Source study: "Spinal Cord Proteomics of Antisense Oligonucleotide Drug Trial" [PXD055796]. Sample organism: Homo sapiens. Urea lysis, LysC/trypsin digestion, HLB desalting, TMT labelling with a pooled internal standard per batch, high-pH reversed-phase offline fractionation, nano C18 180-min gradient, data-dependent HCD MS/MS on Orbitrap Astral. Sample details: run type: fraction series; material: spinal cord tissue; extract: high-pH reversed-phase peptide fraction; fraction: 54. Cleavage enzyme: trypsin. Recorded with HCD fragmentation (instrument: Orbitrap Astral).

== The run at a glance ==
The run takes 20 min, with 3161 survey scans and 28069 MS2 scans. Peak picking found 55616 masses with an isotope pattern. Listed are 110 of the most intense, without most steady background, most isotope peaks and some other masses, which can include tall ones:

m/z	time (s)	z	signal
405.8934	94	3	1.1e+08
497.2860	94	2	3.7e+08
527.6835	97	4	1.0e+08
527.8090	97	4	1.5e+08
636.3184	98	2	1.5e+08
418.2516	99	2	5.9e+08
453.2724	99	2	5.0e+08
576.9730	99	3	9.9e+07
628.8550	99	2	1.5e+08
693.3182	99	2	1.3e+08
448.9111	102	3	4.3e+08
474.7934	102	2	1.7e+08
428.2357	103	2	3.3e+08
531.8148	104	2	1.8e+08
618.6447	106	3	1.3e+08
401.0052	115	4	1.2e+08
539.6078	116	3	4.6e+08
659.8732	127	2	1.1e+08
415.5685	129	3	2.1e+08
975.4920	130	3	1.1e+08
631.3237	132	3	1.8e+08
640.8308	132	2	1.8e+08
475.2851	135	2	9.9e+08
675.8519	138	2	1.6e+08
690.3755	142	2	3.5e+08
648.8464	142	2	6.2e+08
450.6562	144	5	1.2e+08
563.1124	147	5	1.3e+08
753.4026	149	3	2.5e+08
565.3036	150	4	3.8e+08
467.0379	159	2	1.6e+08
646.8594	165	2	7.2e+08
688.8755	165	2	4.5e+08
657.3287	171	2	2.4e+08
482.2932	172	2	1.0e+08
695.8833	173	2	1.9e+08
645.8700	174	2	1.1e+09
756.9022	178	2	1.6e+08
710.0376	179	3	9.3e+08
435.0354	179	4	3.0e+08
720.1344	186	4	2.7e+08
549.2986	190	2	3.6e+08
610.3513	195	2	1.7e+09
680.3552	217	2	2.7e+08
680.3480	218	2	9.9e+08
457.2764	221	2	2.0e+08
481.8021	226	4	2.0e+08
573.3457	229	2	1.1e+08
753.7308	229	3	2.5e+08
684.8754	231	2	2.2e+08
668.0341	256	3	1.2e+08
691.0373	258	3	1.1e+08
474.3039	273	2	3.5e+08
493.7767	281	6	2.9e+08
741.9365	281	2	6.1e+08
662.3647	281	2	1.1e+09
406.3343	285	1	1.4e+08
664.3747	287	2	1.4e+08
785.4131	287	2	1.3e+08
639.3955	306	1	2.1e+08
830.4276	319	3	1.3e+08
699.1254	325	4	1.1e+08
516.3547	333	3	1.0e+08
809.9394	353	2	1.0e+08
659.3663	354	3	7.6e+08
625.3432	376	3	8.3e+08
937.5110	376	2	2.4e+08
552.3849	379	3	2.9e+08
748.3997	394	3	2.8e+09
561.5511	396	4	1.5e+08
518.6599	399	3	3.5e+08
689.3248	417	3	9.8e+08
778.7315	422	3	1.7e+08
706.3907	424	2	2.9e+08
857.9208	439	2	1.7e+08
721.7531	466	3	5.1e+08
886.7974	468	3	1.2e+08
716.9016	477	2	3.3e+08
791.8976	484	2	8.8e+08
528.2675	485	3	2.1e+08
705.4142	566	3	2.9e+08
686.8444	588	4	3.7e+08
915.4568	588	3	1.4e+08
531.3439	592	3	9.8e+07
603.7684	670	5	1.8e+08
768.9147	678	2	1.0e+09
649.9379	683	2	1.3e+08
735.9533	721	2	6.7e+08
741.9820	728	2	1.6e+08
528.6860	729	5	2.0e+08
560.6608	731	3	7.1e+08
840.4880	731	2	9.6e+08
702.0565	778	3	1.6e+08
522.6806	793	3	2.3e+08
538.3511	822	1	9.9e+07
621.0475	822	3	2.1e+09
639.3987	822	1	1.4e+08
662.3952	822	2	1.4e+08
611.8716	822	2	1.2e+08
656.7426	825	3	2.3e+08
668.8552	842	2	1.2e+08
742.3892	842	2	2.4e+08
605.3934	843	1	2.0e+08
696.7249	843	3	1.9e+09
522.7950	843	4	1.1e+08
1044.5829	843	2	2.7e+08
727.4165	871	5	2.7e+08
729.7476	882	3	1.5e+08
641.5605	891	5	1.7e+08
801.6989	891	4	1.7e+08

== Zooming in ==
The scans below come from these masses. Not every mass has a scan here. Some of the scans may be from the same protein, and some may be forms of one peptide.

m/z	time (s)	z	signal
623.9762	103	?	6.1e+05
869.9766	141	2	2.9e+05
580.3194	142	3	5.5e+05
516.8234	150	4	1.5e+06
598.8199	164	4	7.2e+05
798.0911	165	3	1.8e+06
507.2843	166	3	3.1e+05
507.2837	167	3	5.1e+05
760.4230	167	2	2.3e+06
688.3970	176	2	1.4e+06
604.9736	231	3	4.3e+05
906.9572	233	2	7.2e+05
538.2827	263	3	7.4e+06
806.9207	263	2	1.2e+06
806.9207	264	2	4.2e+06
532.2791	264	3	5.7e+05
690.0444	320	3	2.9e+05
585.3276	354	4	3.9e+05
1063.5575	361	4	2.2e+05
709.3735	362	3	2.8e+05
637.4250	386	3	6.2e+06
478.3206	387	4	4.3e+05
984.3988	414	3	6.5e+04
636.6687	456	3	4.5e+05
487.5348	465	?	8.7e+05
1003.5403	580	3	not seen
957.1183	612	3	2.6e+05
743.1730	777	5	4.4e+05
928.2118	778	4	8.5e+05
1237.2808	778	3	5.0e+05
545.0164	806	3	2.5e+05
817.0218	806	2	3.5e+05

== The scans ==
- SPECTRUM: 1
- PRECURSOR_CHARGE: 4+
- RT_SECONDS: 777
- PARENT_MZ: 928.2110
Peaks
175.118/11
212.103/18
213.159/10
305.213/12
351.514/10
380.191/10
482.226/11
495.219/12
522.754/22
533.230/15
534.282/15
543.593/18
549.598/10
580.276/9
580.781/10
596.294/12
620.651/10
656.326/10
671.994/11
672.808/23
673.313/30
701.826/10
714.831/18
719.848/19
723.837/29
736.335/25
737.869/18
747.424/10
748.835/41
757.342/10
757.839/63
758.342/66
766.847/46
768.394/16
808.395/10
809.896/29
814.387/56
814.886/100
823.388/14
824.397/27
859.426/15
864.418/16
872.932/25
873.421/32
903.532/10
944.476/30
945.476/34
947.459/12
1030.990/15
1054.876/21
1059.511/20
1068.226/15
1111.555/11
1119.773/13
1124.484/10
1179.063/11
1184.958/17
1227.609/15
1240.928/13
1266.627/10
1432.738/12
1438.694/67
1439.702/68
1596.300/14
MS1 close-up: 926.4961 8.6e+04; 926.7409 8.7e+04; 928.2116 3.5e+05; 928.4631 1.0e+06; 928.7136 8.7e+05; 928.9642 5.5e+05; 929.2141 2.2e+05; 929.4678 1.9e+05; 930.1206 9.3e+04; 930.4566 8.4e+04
Ions assigned: [(175.118, "y(1)+"), (533.230, "y(4)+"), (944.476, "y(8)+"), (1059.511, "y(9)+"), (1438.694, "y(14)+"), (719.848, "y(14)++"), (534.282, "b(2)+"), (768.394, "b(4)+"), (522.754, "b(6)++"), (672.808, "b(9)++"), (766.847, "b(11)++"), (823.388, "b(12)++"), (872.932, "b(13)++"), (757.342, "y(6)-NH3+"), (757.839, "b(11)-H2O++"), (758.342, "b(11)-NH3++"), (814.387, "b(12)-H2O++"), (814.886, "b(12)-NH3++"), (864.418, "b(13)-NH3++"), (212.103, "internal NP"), (213.159, "internal IV"), (380.191, "internal PGGPA"), (495.219, "internal PGGPAD"), (305.213, "intact tag"), (673.313, "b(9)++ isotope"), (945.476, "y(8)+ isotope"), (1439.702, "y(14)+ isotope")]
Sequence: [TMTpro]-DNPHFENGETSIVISDVLPGGPADGLLQENDR
Chance of being right: 0.90
Source protein: Tight junction protein 2 (TJP2, Q9UDY2)

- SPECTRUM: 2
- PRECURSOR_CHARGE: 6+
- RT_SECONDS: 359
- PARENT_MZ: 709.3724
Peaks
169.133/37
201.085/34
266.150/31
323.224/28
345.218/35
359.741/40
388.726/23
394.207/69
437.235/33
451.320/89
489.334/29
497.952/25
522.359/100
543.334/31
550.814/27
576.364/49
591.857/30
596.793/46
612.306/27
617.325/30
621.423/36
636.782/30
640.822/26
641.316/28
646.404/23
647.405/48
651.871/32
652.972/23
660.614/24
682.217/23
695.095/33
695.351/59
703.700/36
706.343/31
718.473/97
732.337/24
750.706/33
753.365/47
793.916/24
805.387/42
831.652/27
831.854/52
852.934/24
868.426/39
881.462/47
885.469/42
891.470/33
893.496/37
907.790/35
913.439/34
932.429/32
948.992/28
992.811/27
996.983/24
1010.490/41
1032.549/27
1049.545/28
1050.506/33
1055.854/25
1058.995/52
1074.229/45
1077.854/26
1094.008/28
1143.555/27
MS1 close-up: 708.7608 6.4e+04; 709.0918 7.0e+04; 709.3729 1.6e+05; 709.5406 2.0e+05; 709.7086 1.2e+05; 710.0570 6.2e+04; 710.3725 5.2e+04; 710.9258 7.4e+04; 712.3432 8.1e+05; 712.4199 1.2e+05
Ions assigned: [(451.320, "y(1)+"), (522.359, "y(2)+"), (621.423, "y(3)+"), (718.473, "y(4)+"), (359.741, "y(4)++"), (543.334, "y(8)++"), (591.857, "y(9)++"), (489.334, "b(2)+"), (576.364, "b(3)+"), (647.405, "b(4)+"), (891.470, "b(6)+"), (1049.545, "b(8)+"), (1055.854, "b(25)+++"), (893.496, "y(15)-H2O++"), (266.150, "internal PPA"), (394.207, "internal PPAQ")]
Sequence: [TMTpro]-LASAEDSAPADK[TMTpro]DEDEPPGHLQGEPPAQAPVAK[TMTpro] as its M+1 isotope
Chance of being right: 0.90
Source protein: Coiled-coil and C2 domain-containing protein 1B (CC2D1B, Q5T0F9)

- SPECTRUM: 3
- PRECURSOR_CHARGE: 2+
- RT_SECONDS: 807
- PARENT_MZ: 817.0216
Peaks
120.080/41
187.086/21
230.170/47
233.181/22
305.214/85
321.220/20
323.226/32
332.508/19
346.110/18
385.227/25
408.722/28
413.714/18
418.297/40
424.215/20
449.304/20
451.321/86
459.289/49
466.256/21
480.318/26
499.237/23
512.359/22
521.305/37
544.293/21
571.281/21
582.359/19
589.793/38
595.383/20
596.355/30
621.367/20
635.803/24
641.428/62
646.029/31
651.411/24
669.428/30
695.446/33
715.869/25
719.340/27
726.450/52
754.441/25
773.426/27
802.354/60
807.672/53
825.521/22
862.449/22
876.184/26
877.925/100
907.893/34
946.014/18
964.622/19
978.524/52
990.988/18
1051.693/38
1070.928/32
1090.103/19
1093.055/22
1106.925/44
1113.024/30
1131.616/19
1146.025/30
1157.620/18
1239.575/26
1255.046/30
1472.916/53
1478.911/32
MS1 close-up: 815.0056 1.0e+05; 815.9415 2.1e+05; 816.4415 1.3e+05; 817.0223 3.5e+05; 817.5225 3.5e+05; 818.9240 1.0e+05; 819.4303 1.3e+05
Ions assigned: [(451.321, "y(1)+"), (582.359, "y(2)+"), (695.446, "y(3)+"), (964.622, "y(6)+"), (459.289, "b(2)+"), (669.428, "b(4)+"), (726.450, "b(5)+"), (825.521, "b(6)+"), (1051.693, "b(8)+"), (651.411, "b(4)-H2O+"), (641.428, "a(4)+"), (305.214, "intact tag")]
Sequence: [TMTpro]-PGPIGVLLMK[TMTpro]
Chance of being right: 0.99
Source protein: Tight junction protein 2 (TJP2, Q9UDY2)

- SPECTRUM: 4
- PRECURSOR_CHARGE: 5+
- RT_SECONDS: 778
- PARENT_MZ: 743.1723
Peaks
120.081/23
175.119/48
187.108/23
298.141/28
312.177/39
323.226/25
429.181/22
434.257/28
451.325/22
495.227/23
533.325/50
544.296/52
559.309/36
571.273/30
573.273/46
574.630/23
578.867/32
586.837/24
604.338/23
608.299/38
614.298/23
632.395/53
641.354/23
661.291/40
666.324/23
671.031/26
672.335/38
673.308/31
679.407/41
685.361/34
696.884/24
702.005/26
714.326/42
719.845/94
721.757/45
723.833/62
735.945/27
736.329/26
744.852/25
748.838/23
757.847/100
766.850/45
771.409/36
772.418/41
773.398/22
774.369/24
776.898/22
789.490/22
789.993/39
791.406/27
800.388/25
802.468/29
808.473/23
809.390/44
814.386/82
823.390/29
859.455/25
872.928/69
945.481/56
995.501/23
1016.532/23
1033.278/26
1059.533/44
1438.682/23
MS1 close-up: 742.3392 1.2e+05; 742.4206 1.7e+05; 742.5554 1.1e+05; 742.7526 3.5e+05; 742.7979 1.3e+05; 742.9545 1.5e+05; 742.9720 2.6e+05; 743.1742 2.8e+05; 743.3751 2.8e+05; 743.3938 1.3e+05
Ions assigned: [(175.119, "y(1)+"), (661.291, "y(5)+"), (774.369, "y(6)+"), (614.298, "y(11)++"), (1438.682, "y(14)+"), (719.845, "y(14)++"), (1059.533, "y(30)+++"), (608.299, "b(8)++"), (766.850, "b(11)++"), (823.390, "b(12)++"), (872.928, "b(13)++"), (571.273, "b(7)-NH3++"), (714.326, "b(10)-H2O++"), (757.847, "b(11)-H2O++"), (814.386, "b(12)-H2O++"), (120.081, "immonium F")]
Sequence: [TMTpro]-DNPHFENGETSIVISDVLPGGPADGLLQENDR as its M+2 isotope
Chance of being right: 0.90
Source protein: Tight junction protein 2 (TJP2, Q9UDY2)

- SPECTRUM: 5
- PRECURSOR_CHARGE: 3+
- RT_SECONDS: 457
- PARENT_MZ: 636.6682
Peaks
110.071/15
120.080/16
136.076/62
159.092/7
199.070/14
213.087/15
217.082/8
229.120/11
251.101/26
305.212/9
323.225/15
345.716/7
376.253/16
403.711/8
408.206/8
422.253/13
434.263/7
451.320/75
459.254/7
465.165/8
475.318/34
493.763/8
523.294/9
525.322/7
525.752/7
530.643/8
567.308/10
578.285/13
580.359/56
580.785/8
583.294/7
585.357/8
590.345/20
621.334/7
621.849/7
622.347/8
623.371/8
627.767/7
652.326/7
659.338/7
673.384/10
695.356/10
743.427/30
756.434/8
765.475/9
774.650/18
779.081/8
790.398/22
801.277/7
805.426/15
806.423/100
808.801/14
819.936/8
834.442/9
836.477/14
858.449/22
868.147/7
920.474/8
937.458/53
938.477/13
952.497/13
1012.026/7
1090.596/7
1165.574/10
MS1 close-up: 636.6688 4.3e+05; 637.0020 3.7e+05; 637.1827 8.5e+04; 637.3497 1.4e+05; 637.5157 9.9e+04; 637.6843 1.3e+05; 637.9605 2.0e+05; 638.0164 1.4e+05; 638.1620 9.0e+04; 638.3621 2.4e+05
Ions assigned: [(451.320, "y(1)+"), (580.359, "y(2)+"), (743.427, "y(3)+"), (858.449, "y(4)+"), (376.253, "b(1)+"), (475.318, "b(2)+"), (590.345, "b(3)+"), (806.423, "b(5)+"), (937.458, "b(6)+"), (1165.574, "b(8)+"), (673.384, "b(4)-H2O+"), (199.070, "internal DT-H2O"), (217.082, "internal DT"), (229.120, "internal ID"), (136.076, "immonium Y"), (305.212, "intact tag")]
Sequence: [TMTpro]-AVDTDMIDYEK[TMTpro]
Chance of being right: 0.99
Source protein: Nucleoside diphosphate phosphatase ENTPD5 (ENTPD5, O75356)

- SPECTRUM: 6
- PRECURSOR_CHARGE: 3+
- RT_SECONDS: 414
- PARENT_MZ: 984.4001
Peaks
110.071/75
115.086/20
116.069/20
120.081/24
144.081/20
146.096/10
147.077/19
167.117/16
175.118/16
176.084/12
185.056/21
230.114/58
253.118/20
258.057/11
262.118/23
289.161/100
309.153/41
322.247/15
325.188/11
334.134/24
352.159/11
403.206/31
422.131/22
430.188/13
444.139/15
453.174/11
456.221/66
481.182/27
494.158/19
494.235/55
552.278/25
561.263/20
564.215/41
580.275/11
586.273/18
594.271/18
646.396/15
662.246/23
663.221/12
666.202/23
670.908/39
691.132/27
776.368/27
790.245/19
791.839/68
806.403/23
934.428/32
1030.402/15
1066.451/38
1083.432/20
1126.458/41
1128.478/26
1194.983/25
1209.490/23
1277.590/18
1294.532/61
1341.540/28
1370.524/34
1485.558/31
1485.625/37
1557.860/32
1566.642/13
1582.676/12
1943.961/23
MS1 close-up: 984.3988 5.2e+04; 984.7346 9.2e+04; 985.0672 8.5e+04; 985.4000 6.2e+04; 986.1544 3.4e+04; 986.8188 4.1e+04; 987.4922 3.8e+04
Ions assigned: [(175.118, "y(1)+"), (289.161, "y(2)+"), (564.215, "y(4)+"), (1030.402, "y(8)+"), (1485.625, "y(12)+"), (1582.676, "y(13)+"), (791.839, "y(13)++"), (580.275, "b(2)+"), (934.428, "b(5)+"), (1209.490, "b(7)+"), (552.278, "a(2)+"), (309.153, "internal PPN"), (456.221, "internal PPNF"), (790.245, "internal PQEC[Carbamidomethyl]DC[Carbamidomethyl]"), (120.081, "immonium F")]
Sequence: [TMTpro]-DC[Carbamidomethyl]PQEC[Carbamidomethyl]DC[Carbamidomethyl]PPNFPTAMYC[Carbamidomethyl]DNR
Chance of being right: 0.90
Source protein: Fibromodulin (FMOD, Q06828)

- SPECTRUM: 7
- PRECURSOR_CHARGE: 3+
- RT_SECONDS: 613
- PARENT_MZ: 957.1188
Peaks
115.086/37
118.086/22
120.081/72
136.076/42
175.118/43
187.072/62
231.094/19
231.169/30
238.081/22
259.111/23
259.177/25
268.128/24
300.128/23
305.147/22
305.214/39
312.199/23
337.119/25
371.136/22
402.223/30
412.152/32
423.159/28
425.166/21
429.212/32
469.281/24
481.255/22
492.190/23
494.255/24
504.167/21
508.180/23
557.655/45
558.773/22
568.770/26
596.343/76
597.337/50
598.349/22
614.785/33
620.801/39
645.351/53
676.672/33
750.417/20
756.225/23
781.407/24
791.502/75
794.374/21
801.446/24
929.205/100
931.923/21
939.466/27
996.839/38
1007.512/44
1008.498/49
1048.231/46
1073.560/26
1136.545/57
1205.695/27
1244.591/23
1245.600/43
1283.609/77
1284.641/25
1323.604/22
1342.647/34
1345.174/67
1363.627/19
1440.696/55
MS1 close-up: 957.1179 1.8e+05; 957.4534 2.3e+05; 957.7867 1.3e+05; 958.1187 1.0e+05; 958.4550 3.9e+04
Ions assigned: [(175.118, "y(1)+"), (750.417, "y(6)+"), (1007.512, "y(8)+"), (1136.545, "y(9)+"), (568.770, "y(9)++"), (1283.609, "y(10)+"), (596.343, "b(2)+"), (1244.591, "b(8)+"), (1323.604, "y(11)-NH3+"), (492.190, "internal PC[Carbamidomethyl]YA"), (120.081, "immonium F"), (136.076, "immonium Y"), (305.214, "intact tag")]
Sequence: [TMTpro]-YQYGGNQEGEVGFEPC[Carbamidomethyl]YAEVLR
Chance of being right: 0.90
Source protein: Nucleoside diphosphate phosphatase ENTPD5 (ENTPD5, O75356)

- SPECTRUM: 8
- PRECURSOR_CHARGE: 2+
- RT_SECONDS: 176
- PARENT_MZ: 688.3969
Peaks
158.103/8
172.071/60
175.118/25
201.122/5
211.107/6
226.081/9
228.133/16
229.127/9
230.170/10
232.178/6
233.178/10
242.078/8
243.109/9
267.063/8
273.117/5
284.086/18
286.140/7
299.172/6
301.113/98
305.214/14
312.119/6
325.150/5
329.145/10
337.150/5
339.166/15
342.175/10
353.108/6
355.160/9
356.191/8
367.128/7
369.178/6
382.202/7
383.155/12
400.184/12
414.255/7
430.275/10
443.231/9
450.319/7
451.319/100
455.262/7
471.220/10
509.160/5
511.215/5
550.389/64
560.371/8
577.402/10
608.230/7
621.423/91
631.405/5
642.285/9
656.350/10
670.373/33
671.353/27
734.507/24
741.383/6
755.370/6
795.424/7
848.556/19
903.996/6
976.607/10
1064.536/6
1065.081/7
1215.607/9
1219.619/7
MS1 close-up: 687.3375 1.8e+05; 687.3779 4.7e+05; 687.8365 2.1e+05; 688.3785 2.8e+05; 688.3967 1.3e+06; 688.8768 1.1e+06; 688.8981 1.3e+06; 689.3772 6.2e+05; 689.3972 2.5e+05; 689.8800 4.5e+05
Ions assigned: [(451.319, "y(1)+"), (550.389, "y(2)+"), (621.423, "y(3)+"), (734.507, "y(4)+"), (848.556, "y(5)+"), (976.607, "y(6)+"), (172.071, "b(2)+"), (301.113, "b(3)+"), (400.184, "b(4)+"), (642.285, "b(6)+"), (755.370, "b(7)+"), (284.086, "b(3)-NH3+"), (383.155, "b(4)-NH3+"), (511.215, "b(5)-NH3+"), (273.117, "a(3)+"), (228.133, "internal VQ"), (243.109, "internal QN"), (286.140, "internal GEV"), (299.172, "internal NLA"), (342.175, "internal VQN"), (356.191, "internal QNL"), (455.262, "internal VQNL"), (471.220, "internal EVQN"), (305.214, "intact tag")]
Sequence: NGEVQNLAVK[TMTpro]
Chance of being right: 0.99
Source protein: Cullin-associated NEDD8-dissociated protein 1 (CAND1, Q86VP6) (or a close relative)

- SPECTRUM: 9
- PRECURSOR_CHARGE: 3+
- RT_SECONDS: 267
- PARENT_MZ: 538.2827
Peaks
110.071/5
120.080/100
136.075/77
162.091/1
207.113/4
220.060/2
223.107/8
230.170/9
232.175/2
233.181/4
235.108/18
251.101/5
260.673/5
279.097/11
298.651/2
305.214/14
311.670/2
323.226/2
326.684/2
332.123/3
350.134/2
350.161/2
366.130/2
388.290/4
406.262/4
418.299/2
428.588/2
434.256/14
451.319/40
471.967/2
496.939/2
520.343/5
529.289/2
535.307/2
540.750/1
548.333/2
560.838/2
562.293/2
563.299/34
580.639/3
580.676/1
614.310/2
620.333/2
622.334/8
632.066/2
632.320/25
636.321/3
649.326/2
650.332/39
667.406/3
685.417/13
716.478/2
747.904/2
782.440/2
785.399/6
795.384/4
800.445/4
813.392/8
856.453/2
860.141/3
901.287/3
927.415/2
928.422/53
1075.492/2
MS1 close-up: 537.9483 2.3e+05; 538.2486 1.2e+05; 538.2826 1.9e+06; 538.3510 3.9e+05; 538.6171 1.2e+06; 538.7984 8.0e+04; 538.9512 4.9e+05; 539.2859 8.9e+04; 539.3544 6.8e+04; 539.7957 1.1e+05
Ions assigned: [(451.319, "y(1)+"), (685.417, "y(3)+"), (800.445, "y(4)+"), (434.256, "b(1)+"), (563.299, "b(2)+"), (650.332, "b(3)+"), (813.392, "b(4)+"), (928.422, "b(5)+"), (1075.492, "b(6)+"), (520.343, "y(2)-H2O+"), (260.673, "y(2)-H2O++"), (667.406, "y(3)-H2O+"), (782.440, "y(4)-H2O+"), (632.320, "b(3)-H2O+"), (795.384, "b(4)-H2O+"), (406.262, "a(1)+"), (535.307, "a(2)+"), (622.334, "a(3)+"), (785.399, "a(4)+"), (207.113, "internal FS-CO"), (223.107, "internal SY-CO"), (235.108, "internal FS"), (251.101, "internal SY"), (279.097, "internal YD"), (332.123, "internal DFS-H2O"), (350.134, "internal DFS"), (366.130, "internal SYD"), (120.080, "immonium F"), (136.075, "immonium Y"), (305.214, "intact tag")]
Sequence: [TMTpro]-EESYDFSK[TMTpro]
Chance of being right: 0.99
Source protein: Tight junction protein 2 (TJP2, Q9UDY2)

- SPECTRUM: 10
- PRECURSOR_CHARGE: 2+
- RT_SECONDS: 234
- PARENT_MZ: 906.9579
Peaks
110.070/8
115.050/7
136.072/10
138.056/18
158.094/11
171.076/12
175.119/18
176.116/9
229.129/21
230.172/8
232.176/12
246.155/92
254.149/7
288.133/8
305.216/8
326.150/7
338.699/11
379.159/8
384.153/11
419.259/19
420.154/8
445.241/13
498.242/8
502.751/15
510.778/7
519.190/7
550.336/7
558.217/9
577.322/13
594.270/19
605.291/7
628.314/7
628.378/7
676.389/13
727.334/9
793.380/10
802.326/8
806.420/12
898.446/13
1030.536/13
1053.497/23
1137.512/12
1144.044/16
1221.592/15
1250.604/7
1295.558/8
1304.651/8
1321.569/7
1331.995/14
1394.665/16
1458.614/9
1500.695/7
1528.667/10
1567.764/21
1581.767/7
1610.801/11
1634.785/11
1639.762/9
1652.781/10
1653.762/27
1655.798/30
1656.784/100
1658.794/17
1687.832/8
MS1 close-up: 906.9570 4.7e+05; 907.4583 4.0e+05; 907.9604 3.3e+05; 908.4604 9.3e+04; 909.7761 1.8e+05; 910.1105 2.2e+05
Ions assigned: [(175.119, "y(1)+"), (246.155, "y(2)+"), (793.380, "y(7)+"), (1137.512, "y(10)+"), (1394.665, "y(13)+"), (419.259, "b(1)+"), (577.322, "b(3)+"), (676.389, "b(4)+"), (1567.764, "b(12)+"), (158.094, "y(1)-NH3+"), (229.129, "y(2)-NH3+"), (1221.592, "b(9)-NH3+"), (898.446, "p-NH3++"), (305.216, "intact tag")]
Sequence: [TMTpro]-NGTVTENMSLTDAR
Chance of being right: 0.80
Source protein: Tight junction protein 2 (TJP2, Q9UDY2), if the peptide is right

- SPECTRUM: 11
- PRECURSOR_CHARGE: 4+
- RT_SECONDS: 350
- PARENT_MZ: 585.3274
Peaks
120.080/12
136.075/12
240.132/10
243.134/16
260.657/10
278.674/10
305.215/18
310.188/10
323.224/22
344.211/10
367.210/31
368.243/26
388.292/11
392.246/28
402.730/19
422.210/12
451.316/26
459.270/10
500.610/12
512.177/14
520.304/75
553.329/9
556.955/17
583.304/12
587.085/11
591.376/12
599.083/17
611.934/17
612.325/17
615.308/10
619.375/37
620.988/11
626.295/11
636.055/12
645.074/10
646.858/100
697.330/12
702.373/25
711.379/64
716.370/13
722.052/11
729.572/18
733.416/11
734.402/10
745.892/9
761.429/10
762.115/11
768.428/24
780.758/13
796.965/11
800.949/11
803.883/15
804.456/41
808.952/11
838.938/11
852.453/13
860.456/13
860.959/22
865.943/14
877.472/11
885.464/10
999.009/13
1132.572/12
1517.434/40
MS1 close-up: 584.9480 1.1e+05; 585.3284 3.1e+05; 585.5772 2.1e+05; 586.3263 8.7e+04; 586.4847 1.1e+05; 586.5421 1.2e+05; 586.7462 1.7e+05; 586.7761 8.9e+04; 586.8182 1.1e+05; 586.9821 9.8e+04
Ions assigned: [(451.316, "y(1)+"), (368.243, "y(3)++"), (646.858, "y(8)++"), (711.379, "y(9)++"), (860.456, "y(12)++"), (392.246, "b(1)+"), (520.304, "b(2)+"), (619.375, "b(3)+"), (733.416, "b(4)+"), (804.456, "b(5)+"), (702.373, "y(9)-H2O++"), (591.376, "a(3)+"), (305.215, "intact tag"), (860.959, "y(12)++ isotope")]
Sequence: [TMTpro]-SQVNALEGELEEQRK[TMTpro]
Chance of being right: 0.99
Source protein: Huntingtin-interacting protein 1-related protein (HIP1R, O75146)

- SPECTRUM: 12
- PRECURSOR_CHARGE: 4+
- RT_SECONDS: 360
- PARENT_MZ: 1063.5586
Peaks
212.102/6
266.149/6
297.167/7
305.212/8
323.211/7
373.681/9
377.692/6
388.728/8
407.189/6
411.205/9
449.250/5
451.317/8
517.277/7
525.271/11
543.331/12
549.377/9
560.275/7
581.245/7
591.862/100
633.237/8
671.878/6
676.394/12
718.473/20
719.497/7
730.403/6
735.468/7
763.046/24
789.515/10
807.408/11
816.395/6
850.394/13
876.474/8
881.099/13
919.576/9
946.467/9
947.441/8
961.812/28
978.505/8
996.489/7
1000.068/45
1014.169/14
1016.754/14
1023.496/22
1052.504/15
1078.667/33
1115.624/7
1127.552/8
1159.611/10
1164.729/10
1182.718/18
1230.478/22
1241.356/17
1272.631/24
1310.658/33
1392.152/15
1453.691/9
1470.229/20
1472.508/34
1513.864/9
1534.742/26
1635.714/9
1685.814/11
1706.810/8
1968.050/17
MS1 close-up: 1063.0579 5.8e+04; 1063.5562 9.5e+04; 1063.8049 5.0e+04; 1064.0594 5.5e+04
Ions assigned: [(451.317, "y(1)+"), (718.473, "y(4)+"), (789.515, "y(5)+"), (543.331, "y(8)++"), (1182.718, "y(9)+"), (591.862, "y(9)++"), (978.505, "b(7)+"), (881.099, "b(20)+++"), (1470.229, "b(23)++"), (1534.742, "b(24)++"), (1023.496, "b(24)+++"), (996.489, "b(14)-NH3++"), (266.149, "internal PPA"), (305.212, "intact tag")]
Sequence: [TMTpro]-LASAEDSAPADK[TMTpro]DEDEPPGHLQGEPPAQAPVAK[TMTpro] as its M+1 isotope
Chance of being right: 0.90
Source protein: Coiled-coil and C2 domain-containing protein 1B (CC2D1B, Q5T0F9)

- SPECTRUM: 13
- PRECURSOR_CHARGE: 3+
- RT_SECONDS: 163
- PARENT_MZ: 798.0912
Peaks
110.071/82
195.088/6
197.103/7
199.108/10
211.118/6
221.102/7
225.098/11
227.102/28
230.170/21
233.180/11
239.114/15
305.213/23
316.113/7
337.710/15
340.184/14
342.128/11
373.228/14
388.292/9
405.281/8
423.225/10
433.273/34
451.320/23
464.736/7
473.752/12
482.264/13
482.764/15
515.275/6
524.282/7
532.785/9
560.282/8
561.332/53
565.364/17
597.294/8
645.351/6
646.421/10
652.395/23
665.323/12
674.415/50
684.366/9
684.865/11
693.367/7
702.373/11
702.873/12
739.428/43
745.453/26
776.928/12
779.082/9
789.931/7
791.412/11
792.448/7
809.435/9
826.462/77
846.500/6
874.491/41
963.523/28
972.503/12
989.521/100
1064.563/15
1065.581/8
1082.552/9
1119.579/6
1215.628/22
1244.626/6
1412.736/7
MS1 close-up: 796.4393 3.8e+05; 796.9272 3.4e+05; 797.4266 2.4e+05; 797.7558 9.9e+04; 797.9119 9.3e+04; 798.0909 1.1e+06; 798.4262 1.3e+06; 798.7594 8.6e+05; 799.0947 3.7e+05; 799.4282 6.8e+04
Ions assigned: [(451.320, "y(1)+"), (565.364, "y(2)+"), (652.395, "y(3)+"), (739.428, "y(4)+"), (826.462, "y(5)+"), (963.523, "y(6)+"), (482.264, "y(6)++"), (1064.563, "y(7)+"), (532.785, "y(7)++"), (702.373, "y(10)++"), (433.273, "b(1)+"), (561.332, "b(2)+"), (674.415, "b(3)+"), (745.453, "b(4)+"), (874.491, "b(5)+"), (989.521, "b(6)+"), (1215.628, "b(8)+"), (809.435, "y(5)-NH3+"), (473.752, "y(6)-NH3++"), (693.367, "y(10)-H2O++"), (972.503, "b(6)-NH3+"), (1412.736, "b(10)-NH3+"), (405.281, "a(1)+"), (646.421, "a(3)+"), (846.500, "a(5)+"), (197.103, "internal HS-CO"), (199.108, "internal PE-CO"), (211.118, "internal TH-CO"), (221.102, "internal TH-H2O"), (225.098, "internal HS"), (227.102, "internal PE"), (239.114, "internal TH"), (316.113, "internal AED"), (340.184, "internal PEL"), (342.128, "internal EDP"), (665.323, "internal PELTHS"), (110.071, "immonium H"), (305.213, "intact tag"), (482.764, "y(6)++ isotope"), (702.873, "y(10)++ isotope")]
Sequence: [TMTpro]-QQIAEDPELTHSSSNK[TMTpro]
Chance of being right: 0.99
Source protein: Ras-related protein Rab-23 (RAB23, Q9ULC3)

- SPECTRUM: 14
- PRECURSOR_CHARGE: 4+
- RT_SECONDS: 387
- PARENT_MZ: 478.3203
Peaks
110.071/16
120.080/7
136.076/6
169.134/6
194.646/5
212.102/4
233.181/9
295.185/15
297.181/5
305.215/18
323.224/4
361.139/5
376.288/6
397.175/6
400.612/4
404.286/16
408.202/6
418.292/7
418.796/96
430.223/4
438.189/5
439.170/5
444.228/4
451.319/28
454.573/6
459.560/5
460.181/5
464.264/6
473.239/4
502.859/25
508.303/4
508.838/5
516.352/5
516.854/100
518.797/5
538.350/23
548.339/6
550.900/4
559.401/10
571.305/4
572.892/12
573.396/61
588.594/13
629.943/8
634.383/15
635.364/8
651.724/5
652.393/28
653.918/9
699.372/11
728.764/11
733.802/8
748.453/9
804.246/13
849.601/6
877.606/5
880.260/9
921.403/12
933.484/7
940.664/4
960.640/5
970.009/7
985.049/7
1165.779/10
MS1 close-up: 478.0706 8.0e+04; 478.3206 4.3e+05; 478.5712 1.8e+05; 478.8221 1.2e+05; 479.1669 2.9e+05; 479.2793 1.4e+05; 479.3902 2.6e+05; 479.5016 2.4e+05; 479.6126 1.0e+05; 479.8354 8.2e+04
Ions assigned: [(451.319, "y(1)+"), (538.350, "y(2)+"), (652.393, "y(3)+"), (404.286, "b(1)+"), (418.796, "b(2)++"), (516.854, "b(4)++"), (573.396, "b(5)++"), (629.943, "b(6)++"), (634.383, "y(3)-H2O+"), (635.364, "y(3)-NH3+"), (748.453, "y(4)-NH3+"), (376.288, "a(1)+"), (305.215, "intact tag")]
Sequence: [TMTpro]-VK[TMTpro]PVLLNSK[TMTpro]
Chance of being right: 0.99
Source protein: Epidermal growth factor receptor substrate 15 (EPS15, P42566)

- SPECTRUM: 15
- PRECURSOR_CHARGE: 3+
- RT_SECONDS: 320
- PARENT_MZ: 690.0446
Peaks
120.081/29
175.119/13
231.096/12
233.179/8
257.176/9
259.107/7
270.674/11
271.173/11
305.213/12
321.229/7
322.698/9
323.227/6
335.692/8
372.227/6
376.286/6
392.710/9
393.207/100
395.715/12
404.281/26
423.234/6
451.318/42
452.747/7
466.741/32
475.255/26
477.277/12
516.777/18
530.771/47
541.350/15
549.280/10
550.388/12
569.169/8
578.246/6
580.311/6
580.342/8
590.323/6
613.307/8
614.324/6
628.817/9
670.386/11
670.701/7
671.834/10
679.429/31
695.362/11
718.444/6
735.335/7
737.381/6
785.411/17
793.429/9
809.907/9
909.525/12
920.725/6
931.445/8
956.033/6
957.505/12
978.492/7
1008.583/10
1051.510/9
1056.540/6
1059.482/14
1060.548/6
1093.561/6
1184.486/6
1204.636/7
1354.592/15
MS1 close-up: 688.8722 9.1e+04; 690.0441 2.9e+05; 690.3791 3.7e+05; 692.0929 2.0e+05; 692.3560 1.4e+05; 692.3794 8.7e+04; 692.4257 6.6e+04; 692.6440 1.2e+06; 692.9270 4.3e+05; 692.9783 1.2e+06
Ions assigned: [(451.318, "y(1)+"), (550.388, "y(2)+"), (679.429, "y(3)+"), (909.525, "y(5)+"), (1008.583, "y(6)+"), (404.281, "b(1)+"), (541.350, "b(2)+"), (271.173, "b(2)++"), (670.386, "b(3)+"), (335.692, "b(3)++"), (785.411, "b(4)+"), (393.207, "b(4)++"), (466.741, "b(5)++"), (1060.548, "b(6)+"), (530.771, "b(6)++"), (580.311, "b(7)++"), (695.362, "b(9)++"), (376.286, "a(1)+"), (231.096, "internal TE"), (120.081, "immonium F"), (305.213, "intact tag")]
Sequence: [TMTpro]-VHEDFQVTEEVK[TMTpro]
Chance of being right: 0.99
Source protein: Lon protease homolog, mitochondrial (LONP1, P36776)

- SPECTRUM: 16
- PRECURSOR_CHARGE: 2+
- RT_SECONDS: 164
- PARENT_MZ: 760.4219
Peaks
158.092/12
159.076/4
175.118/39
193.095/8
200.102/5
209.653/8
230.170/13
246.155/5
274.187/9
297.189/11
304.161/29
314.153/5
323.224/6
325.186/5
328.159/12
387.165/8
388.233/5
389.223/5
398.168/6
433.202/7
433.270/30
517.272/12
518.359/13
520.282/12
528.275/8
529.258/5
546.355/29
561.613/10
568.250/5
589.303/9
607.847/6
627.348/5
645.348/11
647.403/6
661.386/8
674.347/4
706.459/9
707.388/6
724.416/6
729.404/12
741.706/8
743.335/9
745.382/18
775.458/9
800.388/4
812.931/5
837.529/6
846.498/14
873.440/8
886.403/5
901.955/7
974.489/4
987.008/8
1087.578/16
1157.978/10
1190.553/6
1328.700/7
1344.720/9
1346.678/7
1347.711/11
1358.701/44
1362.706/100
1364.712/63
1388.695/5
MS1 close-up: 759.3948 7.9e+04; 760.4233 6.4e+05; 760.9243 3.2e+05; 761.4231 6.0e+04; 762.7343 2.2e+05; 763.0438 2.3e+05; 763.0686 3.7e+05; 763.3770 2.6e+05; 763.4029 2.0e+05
Ions assigned: [(175.118, "y(1)+"), (304.161, "y(2)+"), (433.202, "y(3)+"), (674.347, "y(5)+"), (745.382, "y(6)+"), (873.440, "y(7)+"), (974.489, "y(8)+"), (1087.578, "y(9)+"), (433.270, "b(1)+"), (546.355, "b(2)+"), (647.403, "b(3)+"), (775.458, "b(4)+"), (846.498, "b(5)+"), (158.092, "y(1)-NH3+"), (528.275, "y(4)-H2O+"), (529.258, "y(4)-NH3+"), (1328.700, "b(9)-NH3+"), (518.359, "a(2)+"), (328.159, "internal QAQ")]
Sequence: [TMTpro]-QLTQAQLEER
Chance of being right: 0.99
Source protein: Caveolae-associated protein 1 (CAVIN1, Q6NZI2)

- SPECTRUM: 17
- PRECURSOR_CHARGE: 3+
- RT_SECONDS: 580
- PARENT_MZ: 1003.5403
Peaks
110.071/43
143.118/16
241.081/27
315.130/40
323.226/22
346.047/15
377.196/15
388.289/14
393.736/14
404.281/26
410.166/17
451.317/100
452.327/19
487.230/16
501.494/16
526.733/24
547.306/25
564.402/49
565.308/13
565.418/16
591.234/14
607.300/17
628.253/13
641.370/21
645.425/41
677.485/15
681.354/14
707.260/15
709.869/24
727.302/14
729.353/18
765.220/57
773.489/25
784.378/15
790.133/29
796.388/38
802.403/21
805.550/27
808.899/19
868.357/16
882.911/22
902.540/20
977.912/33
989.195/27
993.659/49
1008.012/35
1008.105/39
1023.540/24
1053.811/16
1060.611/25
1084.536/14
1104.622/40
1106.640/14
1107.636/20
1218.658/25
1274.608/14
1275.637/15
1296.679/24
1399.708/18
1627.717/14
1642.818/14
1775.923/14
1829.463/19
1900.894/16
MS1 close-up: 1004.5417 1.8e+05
Ions assigned: [(451.317, "y(1)+"), (564.402, "y(2)+"), (677.485, "y(3)+"), (805.550, "y(4)+"), (1106.640, "y(7)+"), (404.281, "b(1)+"), (645.425, "b(4)+"), (773.489, "b(5)+"), (902.540, "b(6)+"), (1060.611, "b(8)+"), (1218.658, "b(10)+"), (315.130, "internal QEG")]
Sequence: [TMTpro]-VAGIQEGTSAEQEGLQEGDQILK[TMTpro]
Chance of being right: 0.99
Source protein: Tight junction protein 2 (TJP2, Q9UDY2)

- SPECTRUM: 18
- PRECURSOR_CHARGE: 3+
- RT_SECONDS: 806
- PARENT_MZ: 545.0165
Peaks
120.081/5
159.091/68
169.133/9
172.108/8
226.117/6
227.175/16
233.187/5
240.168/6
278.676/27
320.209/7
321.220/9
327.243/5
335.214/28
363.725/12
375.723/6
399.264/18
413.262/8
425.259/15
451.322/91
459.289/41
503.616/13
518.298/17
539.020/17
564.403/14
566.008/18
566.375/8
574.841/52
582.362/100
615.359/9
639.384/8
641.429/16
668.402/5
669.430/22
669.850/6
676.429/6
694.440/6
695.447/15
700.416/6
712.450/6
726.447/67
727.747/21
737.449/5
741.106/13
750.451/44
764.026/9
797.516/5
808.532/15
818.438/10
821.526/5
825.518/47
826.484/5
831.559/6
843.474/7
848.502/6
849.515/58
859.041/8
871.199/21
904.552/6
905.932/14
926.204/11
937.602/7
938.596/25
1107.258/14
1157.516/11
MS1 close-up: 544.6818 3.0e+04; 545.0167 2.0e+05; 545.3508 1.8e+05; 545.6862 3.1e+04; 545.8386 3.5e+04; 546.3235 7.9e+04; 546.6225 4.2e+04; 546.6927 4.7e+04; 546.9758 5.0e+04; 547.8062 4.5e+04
The same neutral mass as scan 3, at another charge and at about the same time. The peaks in common include that scan's b(2)+, b(4)+, b(5)+, b(6)+, y(1)+, y(2)+ and y(3)+.
Ions assigned: [(451.322, "y(1)+"), (582.362, "y(2)+"), (695.447, "y(3)+"), (808.532, "y(4)+"), (459.289, "b(2)+"), (669.430, "b(4)+"), (726.447, "b(5)+"), (825.518, "b(6)+"), (938.596, "b(7)+"), (641.429, "a(4)+"), (539.020, "p-H2O+++")]
Sequence: [TMTpro]-PGPIGVLLMK[TMTpro]
Chance of being right: 0.99
Source protein: Tight junction protein 2 (TJP2, Q9UDY2)

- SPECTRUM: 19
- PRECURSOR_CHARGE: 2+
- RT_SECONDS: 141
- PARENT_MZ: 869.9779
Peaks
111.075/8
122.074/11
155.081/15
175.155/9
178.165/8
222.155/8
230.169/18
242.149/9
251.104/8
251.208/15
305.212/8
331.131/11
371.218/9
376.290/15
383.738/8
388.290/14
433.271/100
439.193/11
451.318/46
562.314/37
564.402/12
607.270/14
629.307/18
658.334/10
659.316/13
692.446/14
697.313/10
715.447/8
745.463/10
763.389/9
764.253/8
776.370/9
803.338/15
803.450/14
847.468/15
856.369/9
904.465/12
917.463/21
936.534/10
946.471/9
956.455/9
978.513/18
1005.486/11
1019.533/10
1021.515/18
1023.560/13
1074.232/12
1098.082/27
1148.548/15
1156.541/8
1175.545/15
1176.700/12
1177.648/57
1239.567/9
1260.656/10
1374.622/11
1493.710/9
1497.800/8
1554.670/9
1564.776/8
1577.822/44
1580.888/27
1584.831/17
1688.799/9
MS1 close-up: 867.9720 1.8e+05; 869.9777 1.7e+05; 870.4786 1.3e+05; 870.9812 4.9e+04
Ions assigned: [(451.318, "y(1)+"), (564.402, "y(2)+"), (936.534, "y(5)+"), (1023.560, "y(6)+"), (433.271, "b(1)+"), (562.314, "b(2)+"), (917.463, "b(6)+"), (1175.545, "b(8)+"), (305.212, "intact tag")]
Sequence: [TMTpro]-QEPGSNEEIK[TMTpro]
Chance of being right: 0.99
Source protein: Phospholipid hydroperoxide glutathione peroxidase GPX4 (GPX4, P36969)

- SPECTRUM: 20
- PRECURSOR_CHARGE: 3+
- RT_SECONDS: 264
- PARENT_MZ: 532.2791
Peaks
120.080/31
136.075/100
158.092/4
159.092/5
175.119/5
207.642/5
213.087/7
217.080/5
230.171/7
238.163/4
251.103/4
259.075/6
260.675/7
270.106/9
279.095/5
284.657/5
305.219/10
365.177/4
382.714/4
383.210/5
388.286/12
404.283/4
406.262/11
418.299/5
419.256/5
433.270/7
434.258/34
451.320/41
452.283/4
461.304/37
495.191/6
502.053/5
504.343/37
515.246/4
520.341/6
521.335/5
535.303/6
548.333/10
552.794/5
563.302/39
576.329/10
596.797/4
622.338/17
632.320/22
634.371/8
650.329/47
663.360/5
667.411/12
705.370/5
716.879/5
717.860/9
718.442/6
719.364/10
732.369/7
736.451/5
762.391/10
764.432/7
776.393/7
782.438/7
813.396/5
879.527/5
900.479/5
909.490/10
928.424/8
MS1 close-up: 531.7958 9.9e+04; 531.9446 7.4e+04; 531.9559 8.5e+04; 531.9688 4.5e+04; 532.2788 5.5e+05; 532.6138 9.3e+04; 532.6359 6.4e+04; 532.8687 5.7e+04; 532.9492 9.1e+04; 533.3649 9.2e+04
Against scan 9, the neutral mass is about 18.01 Da lighter. Recurring here: scan 9's b(1)+, b(2)+, b(3)+, b(4)+, b(5)+ and y(1)+. Moved by the same mass: scan 9's y(3)+ to 667.411, y(4)+ to 782.438.
Ions assigned: [(451.320, "y(1)+"), (520.341, "y(2)+"), (260.675, "y(2)++"), (667.411, "y(3)+"), (782.438, "y(4)+"), (434.258, "b(1)+"), (563.302, "b(2)+"), (650.329, "b(3)+"), (813.396, "b(4)+"), (928.424, "b(5)+"), (764.432, "y(4)-H2O+"), (382.714, "y(4)-H2O++"), (383.210, "y(4)-NH3++"), (632.320, "b(3)-H2O+"), (406.262, "a(1)+"), (535.303, "a(2)+"), (622.338, "a(3)+"), (217.080, "internal ES"), (251.103, "internal SY"), (495.191, "internal YDFS[Dehydrated]"), (120.080, "immonium F"), (136.075, "immonium Y")]
Sequence: [TMTpro]-EESYDFS[Dehydrated]K[TMTpro]
Chance of being right: 0.90
Source protein: Tight junction protein 2 (TJP2, Q9UDY2)

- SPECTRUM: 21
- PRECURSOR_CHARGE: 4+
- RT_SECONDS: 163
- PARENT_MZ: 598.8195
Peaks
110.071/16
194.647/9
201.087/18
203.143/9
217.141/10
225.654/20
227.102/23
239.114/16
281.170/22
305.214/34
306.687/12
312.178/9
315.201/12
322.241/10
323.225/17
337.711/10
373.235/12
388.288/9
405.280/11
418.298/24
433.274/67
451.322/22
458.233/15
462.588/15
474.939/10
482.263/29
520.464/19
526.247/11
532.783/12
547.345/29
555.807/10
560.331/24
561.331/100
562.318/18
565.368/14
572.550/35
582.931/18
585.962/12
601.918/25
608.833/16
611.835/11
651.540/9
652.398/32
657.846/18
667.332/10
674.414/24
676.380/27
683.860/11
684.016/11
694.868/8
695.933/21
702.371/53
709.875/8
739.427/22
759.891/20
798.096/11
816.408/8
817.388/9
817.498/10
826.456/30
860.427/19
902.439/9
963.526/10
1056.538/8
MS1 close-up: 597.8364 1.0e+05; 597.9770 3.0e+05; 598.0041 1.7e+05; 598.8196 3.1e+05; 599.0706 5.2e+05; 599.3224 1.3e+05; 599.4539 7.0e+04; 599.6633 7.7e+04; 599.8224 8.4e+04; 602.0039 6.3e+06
The same neutral mass as scan 13, at another charge and at about the same time. The peaks in common include scan 13's y(2)+, y(3)+, y(4)+, y(5)+, y(6)+, y(6)++, y(7)++ and y(10)++.
Ions assigned: [(451.322, "y(1)+"), (565.368, "y(2)+"), (652.398, "y(3)+"), (739.427, "y(4)+"), (826.456, "y(5)+"), (963.526, "y(6)+"), (482.263, "y(6)++"), (532.783, "y(7)++"), (702.371, "y(10)++"), (759.891, "y(11)++"), (433.274, "b(1)+"), (561.331, "b(2)+"), (674.414, "b(3)+"), (405.280, "a(1)+"), (798.096, "p+++"), (110.071, "immonium H"), (305.214, "intact tag")]
Sequence: [TMTpro]-QQIAEDPELTHSSSNK[TMTpro]
Chance of being right: 0.99
Source protein: Ras-related protein Rab-23 (RAB23, Q9ULC3)

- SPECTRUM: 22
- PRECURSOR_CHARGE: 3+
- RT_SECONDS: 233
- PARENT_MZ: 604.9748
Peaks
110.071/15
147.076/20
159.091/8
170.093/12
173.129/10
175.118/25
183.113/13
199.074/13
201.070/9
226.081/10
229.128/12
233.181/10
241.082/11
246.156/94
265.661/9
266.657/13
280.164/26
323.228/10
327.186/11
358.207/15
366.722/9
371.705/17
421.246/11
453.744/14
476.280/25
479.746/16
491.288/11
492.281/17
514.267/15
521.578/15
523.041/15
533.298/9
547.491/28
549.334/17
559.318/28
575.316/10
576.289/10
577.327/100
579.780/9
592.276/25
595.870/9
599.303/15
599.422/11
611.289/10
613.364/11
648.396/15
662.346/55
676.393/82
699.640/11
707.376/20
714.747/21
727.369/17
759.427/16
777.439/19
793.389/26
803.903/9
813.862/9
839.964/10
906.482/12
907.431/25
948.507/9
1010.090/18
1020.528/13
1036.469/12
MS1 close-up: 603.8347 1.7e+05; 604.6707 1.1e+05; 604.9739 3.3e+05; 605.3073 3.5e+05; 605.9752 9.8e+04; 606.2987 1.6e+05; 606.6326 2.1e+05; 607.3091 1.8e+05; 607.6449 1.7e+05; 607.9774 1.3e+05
Ions assigned: [(175.118, "y(1)+"), (246.156, "y(2)+"), (575.316, "y(5)+"), (662.346, "y(6)+"), (793.389, "y(7)+"), (907.431, "y(8)+"), (1036.469, "y(9)+"), (476.280, "b(2)+"), (577.327, "b(3)+"), (676.393, "b(4)+"), (777.439, "b(5)+"), (906.482, "b(6)+"), (1020.528, "b(7)+"), (229.128, "y(2)-NH3+"), (559.318, "b(3)-H2O+"), (759.427, "b(5)-H2O+"), (549.334, "a(3)+"), (648.396, "a(4)+"), (599.303, "p-NH3+++")]
Sequence: [TMTpro]-NGTVTENMSLTDAR
Chance of being right: 0.99
Source protein: Tight junction protein 2 (TJP2, Q9UDY2)

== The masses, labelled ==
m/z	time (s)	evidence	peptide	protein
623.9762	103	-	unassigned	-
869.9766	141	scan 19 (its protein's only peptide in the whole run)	[TMTpro]-QEPGSNEEIK[TMTpro]	GPX4 (rests on one peptide)
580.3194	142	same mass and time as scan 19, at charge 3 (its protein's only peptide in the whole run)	[TMTpro]-QEPGSNEEIK[TMTpro]	GPX4 (rests on one peptide)
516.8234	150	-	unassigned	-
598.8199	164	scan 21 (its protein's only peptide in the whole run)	[TMTpro]-QQIAEDPELTHSSSNK[TMTpro]	RAB23 (rests on one peptide)
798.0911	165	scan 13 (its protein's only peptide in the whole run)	[TMTpro]-QQIAEDPELTHSSSNK[TMTpro]	RAB23 (rests on one peptide)
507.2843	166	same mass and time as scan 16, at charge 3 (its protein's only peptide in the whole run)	[TMTpro]-QLTQAQLEER	CAVIN1 (rests on one peptide)
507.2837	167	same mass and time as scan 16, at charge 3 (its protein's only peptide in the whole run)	[TMTpro]-QLTQAQLEER	CAVIN1 (rests on one peptide)
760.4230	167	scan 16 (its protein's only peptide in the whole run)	[TMTpro]-QLTQAQLEER	CAVIN1 (rests on one peptide)
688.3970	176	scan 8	NGEVQNLAVK[TMTpro]	CAND1 (or a close relative)
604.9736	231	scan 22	[TMTpro]-NGTVTENMSLTDAR	TJP2
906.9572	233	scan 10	[TMTpro]-NGTVTENMSLTDAR (uncertain)	TJP2, if the peptide is right
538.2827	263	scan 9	[TMTpro]-EESYDFSK[TMTpro]	TJP2
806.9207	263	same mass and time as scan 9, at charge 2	[TMTpro]-EESYDFSK[TMTpro]	TJP2
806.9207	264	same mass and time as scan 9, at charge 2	[TMTpro]-EESYDFSK[TMTpro]	TJP2
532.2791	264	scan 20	[TMTpro]-EESYDFS[Dehydrated]K[TMTpro]	TJP2
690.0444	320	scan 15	[TMTpro]-VHEDFQVTEEVK[TMTpro]	LONP1
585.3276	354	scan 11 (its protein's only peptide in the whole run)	[TMTpro]-SQVNALEGELEEQRK[TMTpro]	HIP1R (rests on one peptide)
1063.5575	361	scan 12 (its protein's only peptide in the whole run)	[TMTpro]-LASAEDSAPADK[TMTpro]DEDEPPGHLQGEPPAQAPVAK[TMTpro] as its M+1 isotope	CC2D1B (rests on one peptide)
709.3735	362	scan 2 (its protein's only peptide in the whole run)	[TMTpro]-LASAEDSAPADK[TMTpro]DEDEPPGHLQGEPPAQAPVAK[TMTpro] as its M+1 isotope	CC2D1B (rests on one peptide)
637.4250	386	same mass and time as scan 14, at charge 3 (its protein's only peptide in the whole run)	[TMTpro]-VK[TMTpro]PVLLNSK[TMTpro]	EPS15 (rests on one peptide)
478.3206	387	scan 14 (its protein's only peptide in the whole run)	[TMTpro]-VK[TMTpro]PVLLNSK[TMTpro]	EPS15 (rests on one peptide)
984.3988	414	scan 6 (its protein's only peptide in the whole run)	[TMTpro]-DC[Carbamidomethyl]PQEC[Carbamidomethyl]DC[Carbamidomethyl]PPNFPTAMYC[Carbamidomethyl]DNR	FMOD (rests on one peptide)
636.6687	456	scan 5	[TMTpro]-AVDTDMIDYEK[TMTpro]	ENTPD5
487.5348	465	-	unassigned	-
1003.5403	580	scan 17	[TMTpro]-VAGIQEGTSAEQEGLQEGDQILK[TMTpro]	TJP2
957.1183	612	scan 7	[TMTpro]-YQYGGNQEGEVGFEPC[Carbamidomethyl]YAEVLR	ENTPD5
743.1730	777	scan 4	[TMTpro]-DNPHFENGETSIVISDVLPGGPADGLLQENDR as its M+2 isotope	TJP2
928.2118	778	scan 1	[TMTpro]-DNPHFENGETSIVISDVLPGGPADGLLQENDR	TJP2
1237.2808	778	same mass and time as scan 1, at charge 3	[TMTpro]-DNPHFENGETSIVISDVLPGGPADGLLQENDR	TJP2
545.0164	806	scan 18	[TMTpro]-PGPIGVLLMK[TMTpro]	TJP2
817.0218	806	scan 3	[TMTpro]-PGPIGVLLMK[TMTpro]	TJP2

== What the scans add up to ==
- Scans 1, 3, 4, 9, 17, 18, 20 and 22: 5 peptides of Tight junction protein 2 (TJP2, Q9UDY2). These scans cover residues 53-84, 303-312, 354-367, 535-557 and 1004-1011 of its 1190 residues. Scan 10 may belong here too.
- Scans 5 and 7: 2 peptides of Nucleoside diphosphate phosphatase ENTPD5 (ENTPD5, O75356). These scans cover residues 288-309 and 336-346 of its 428 residues.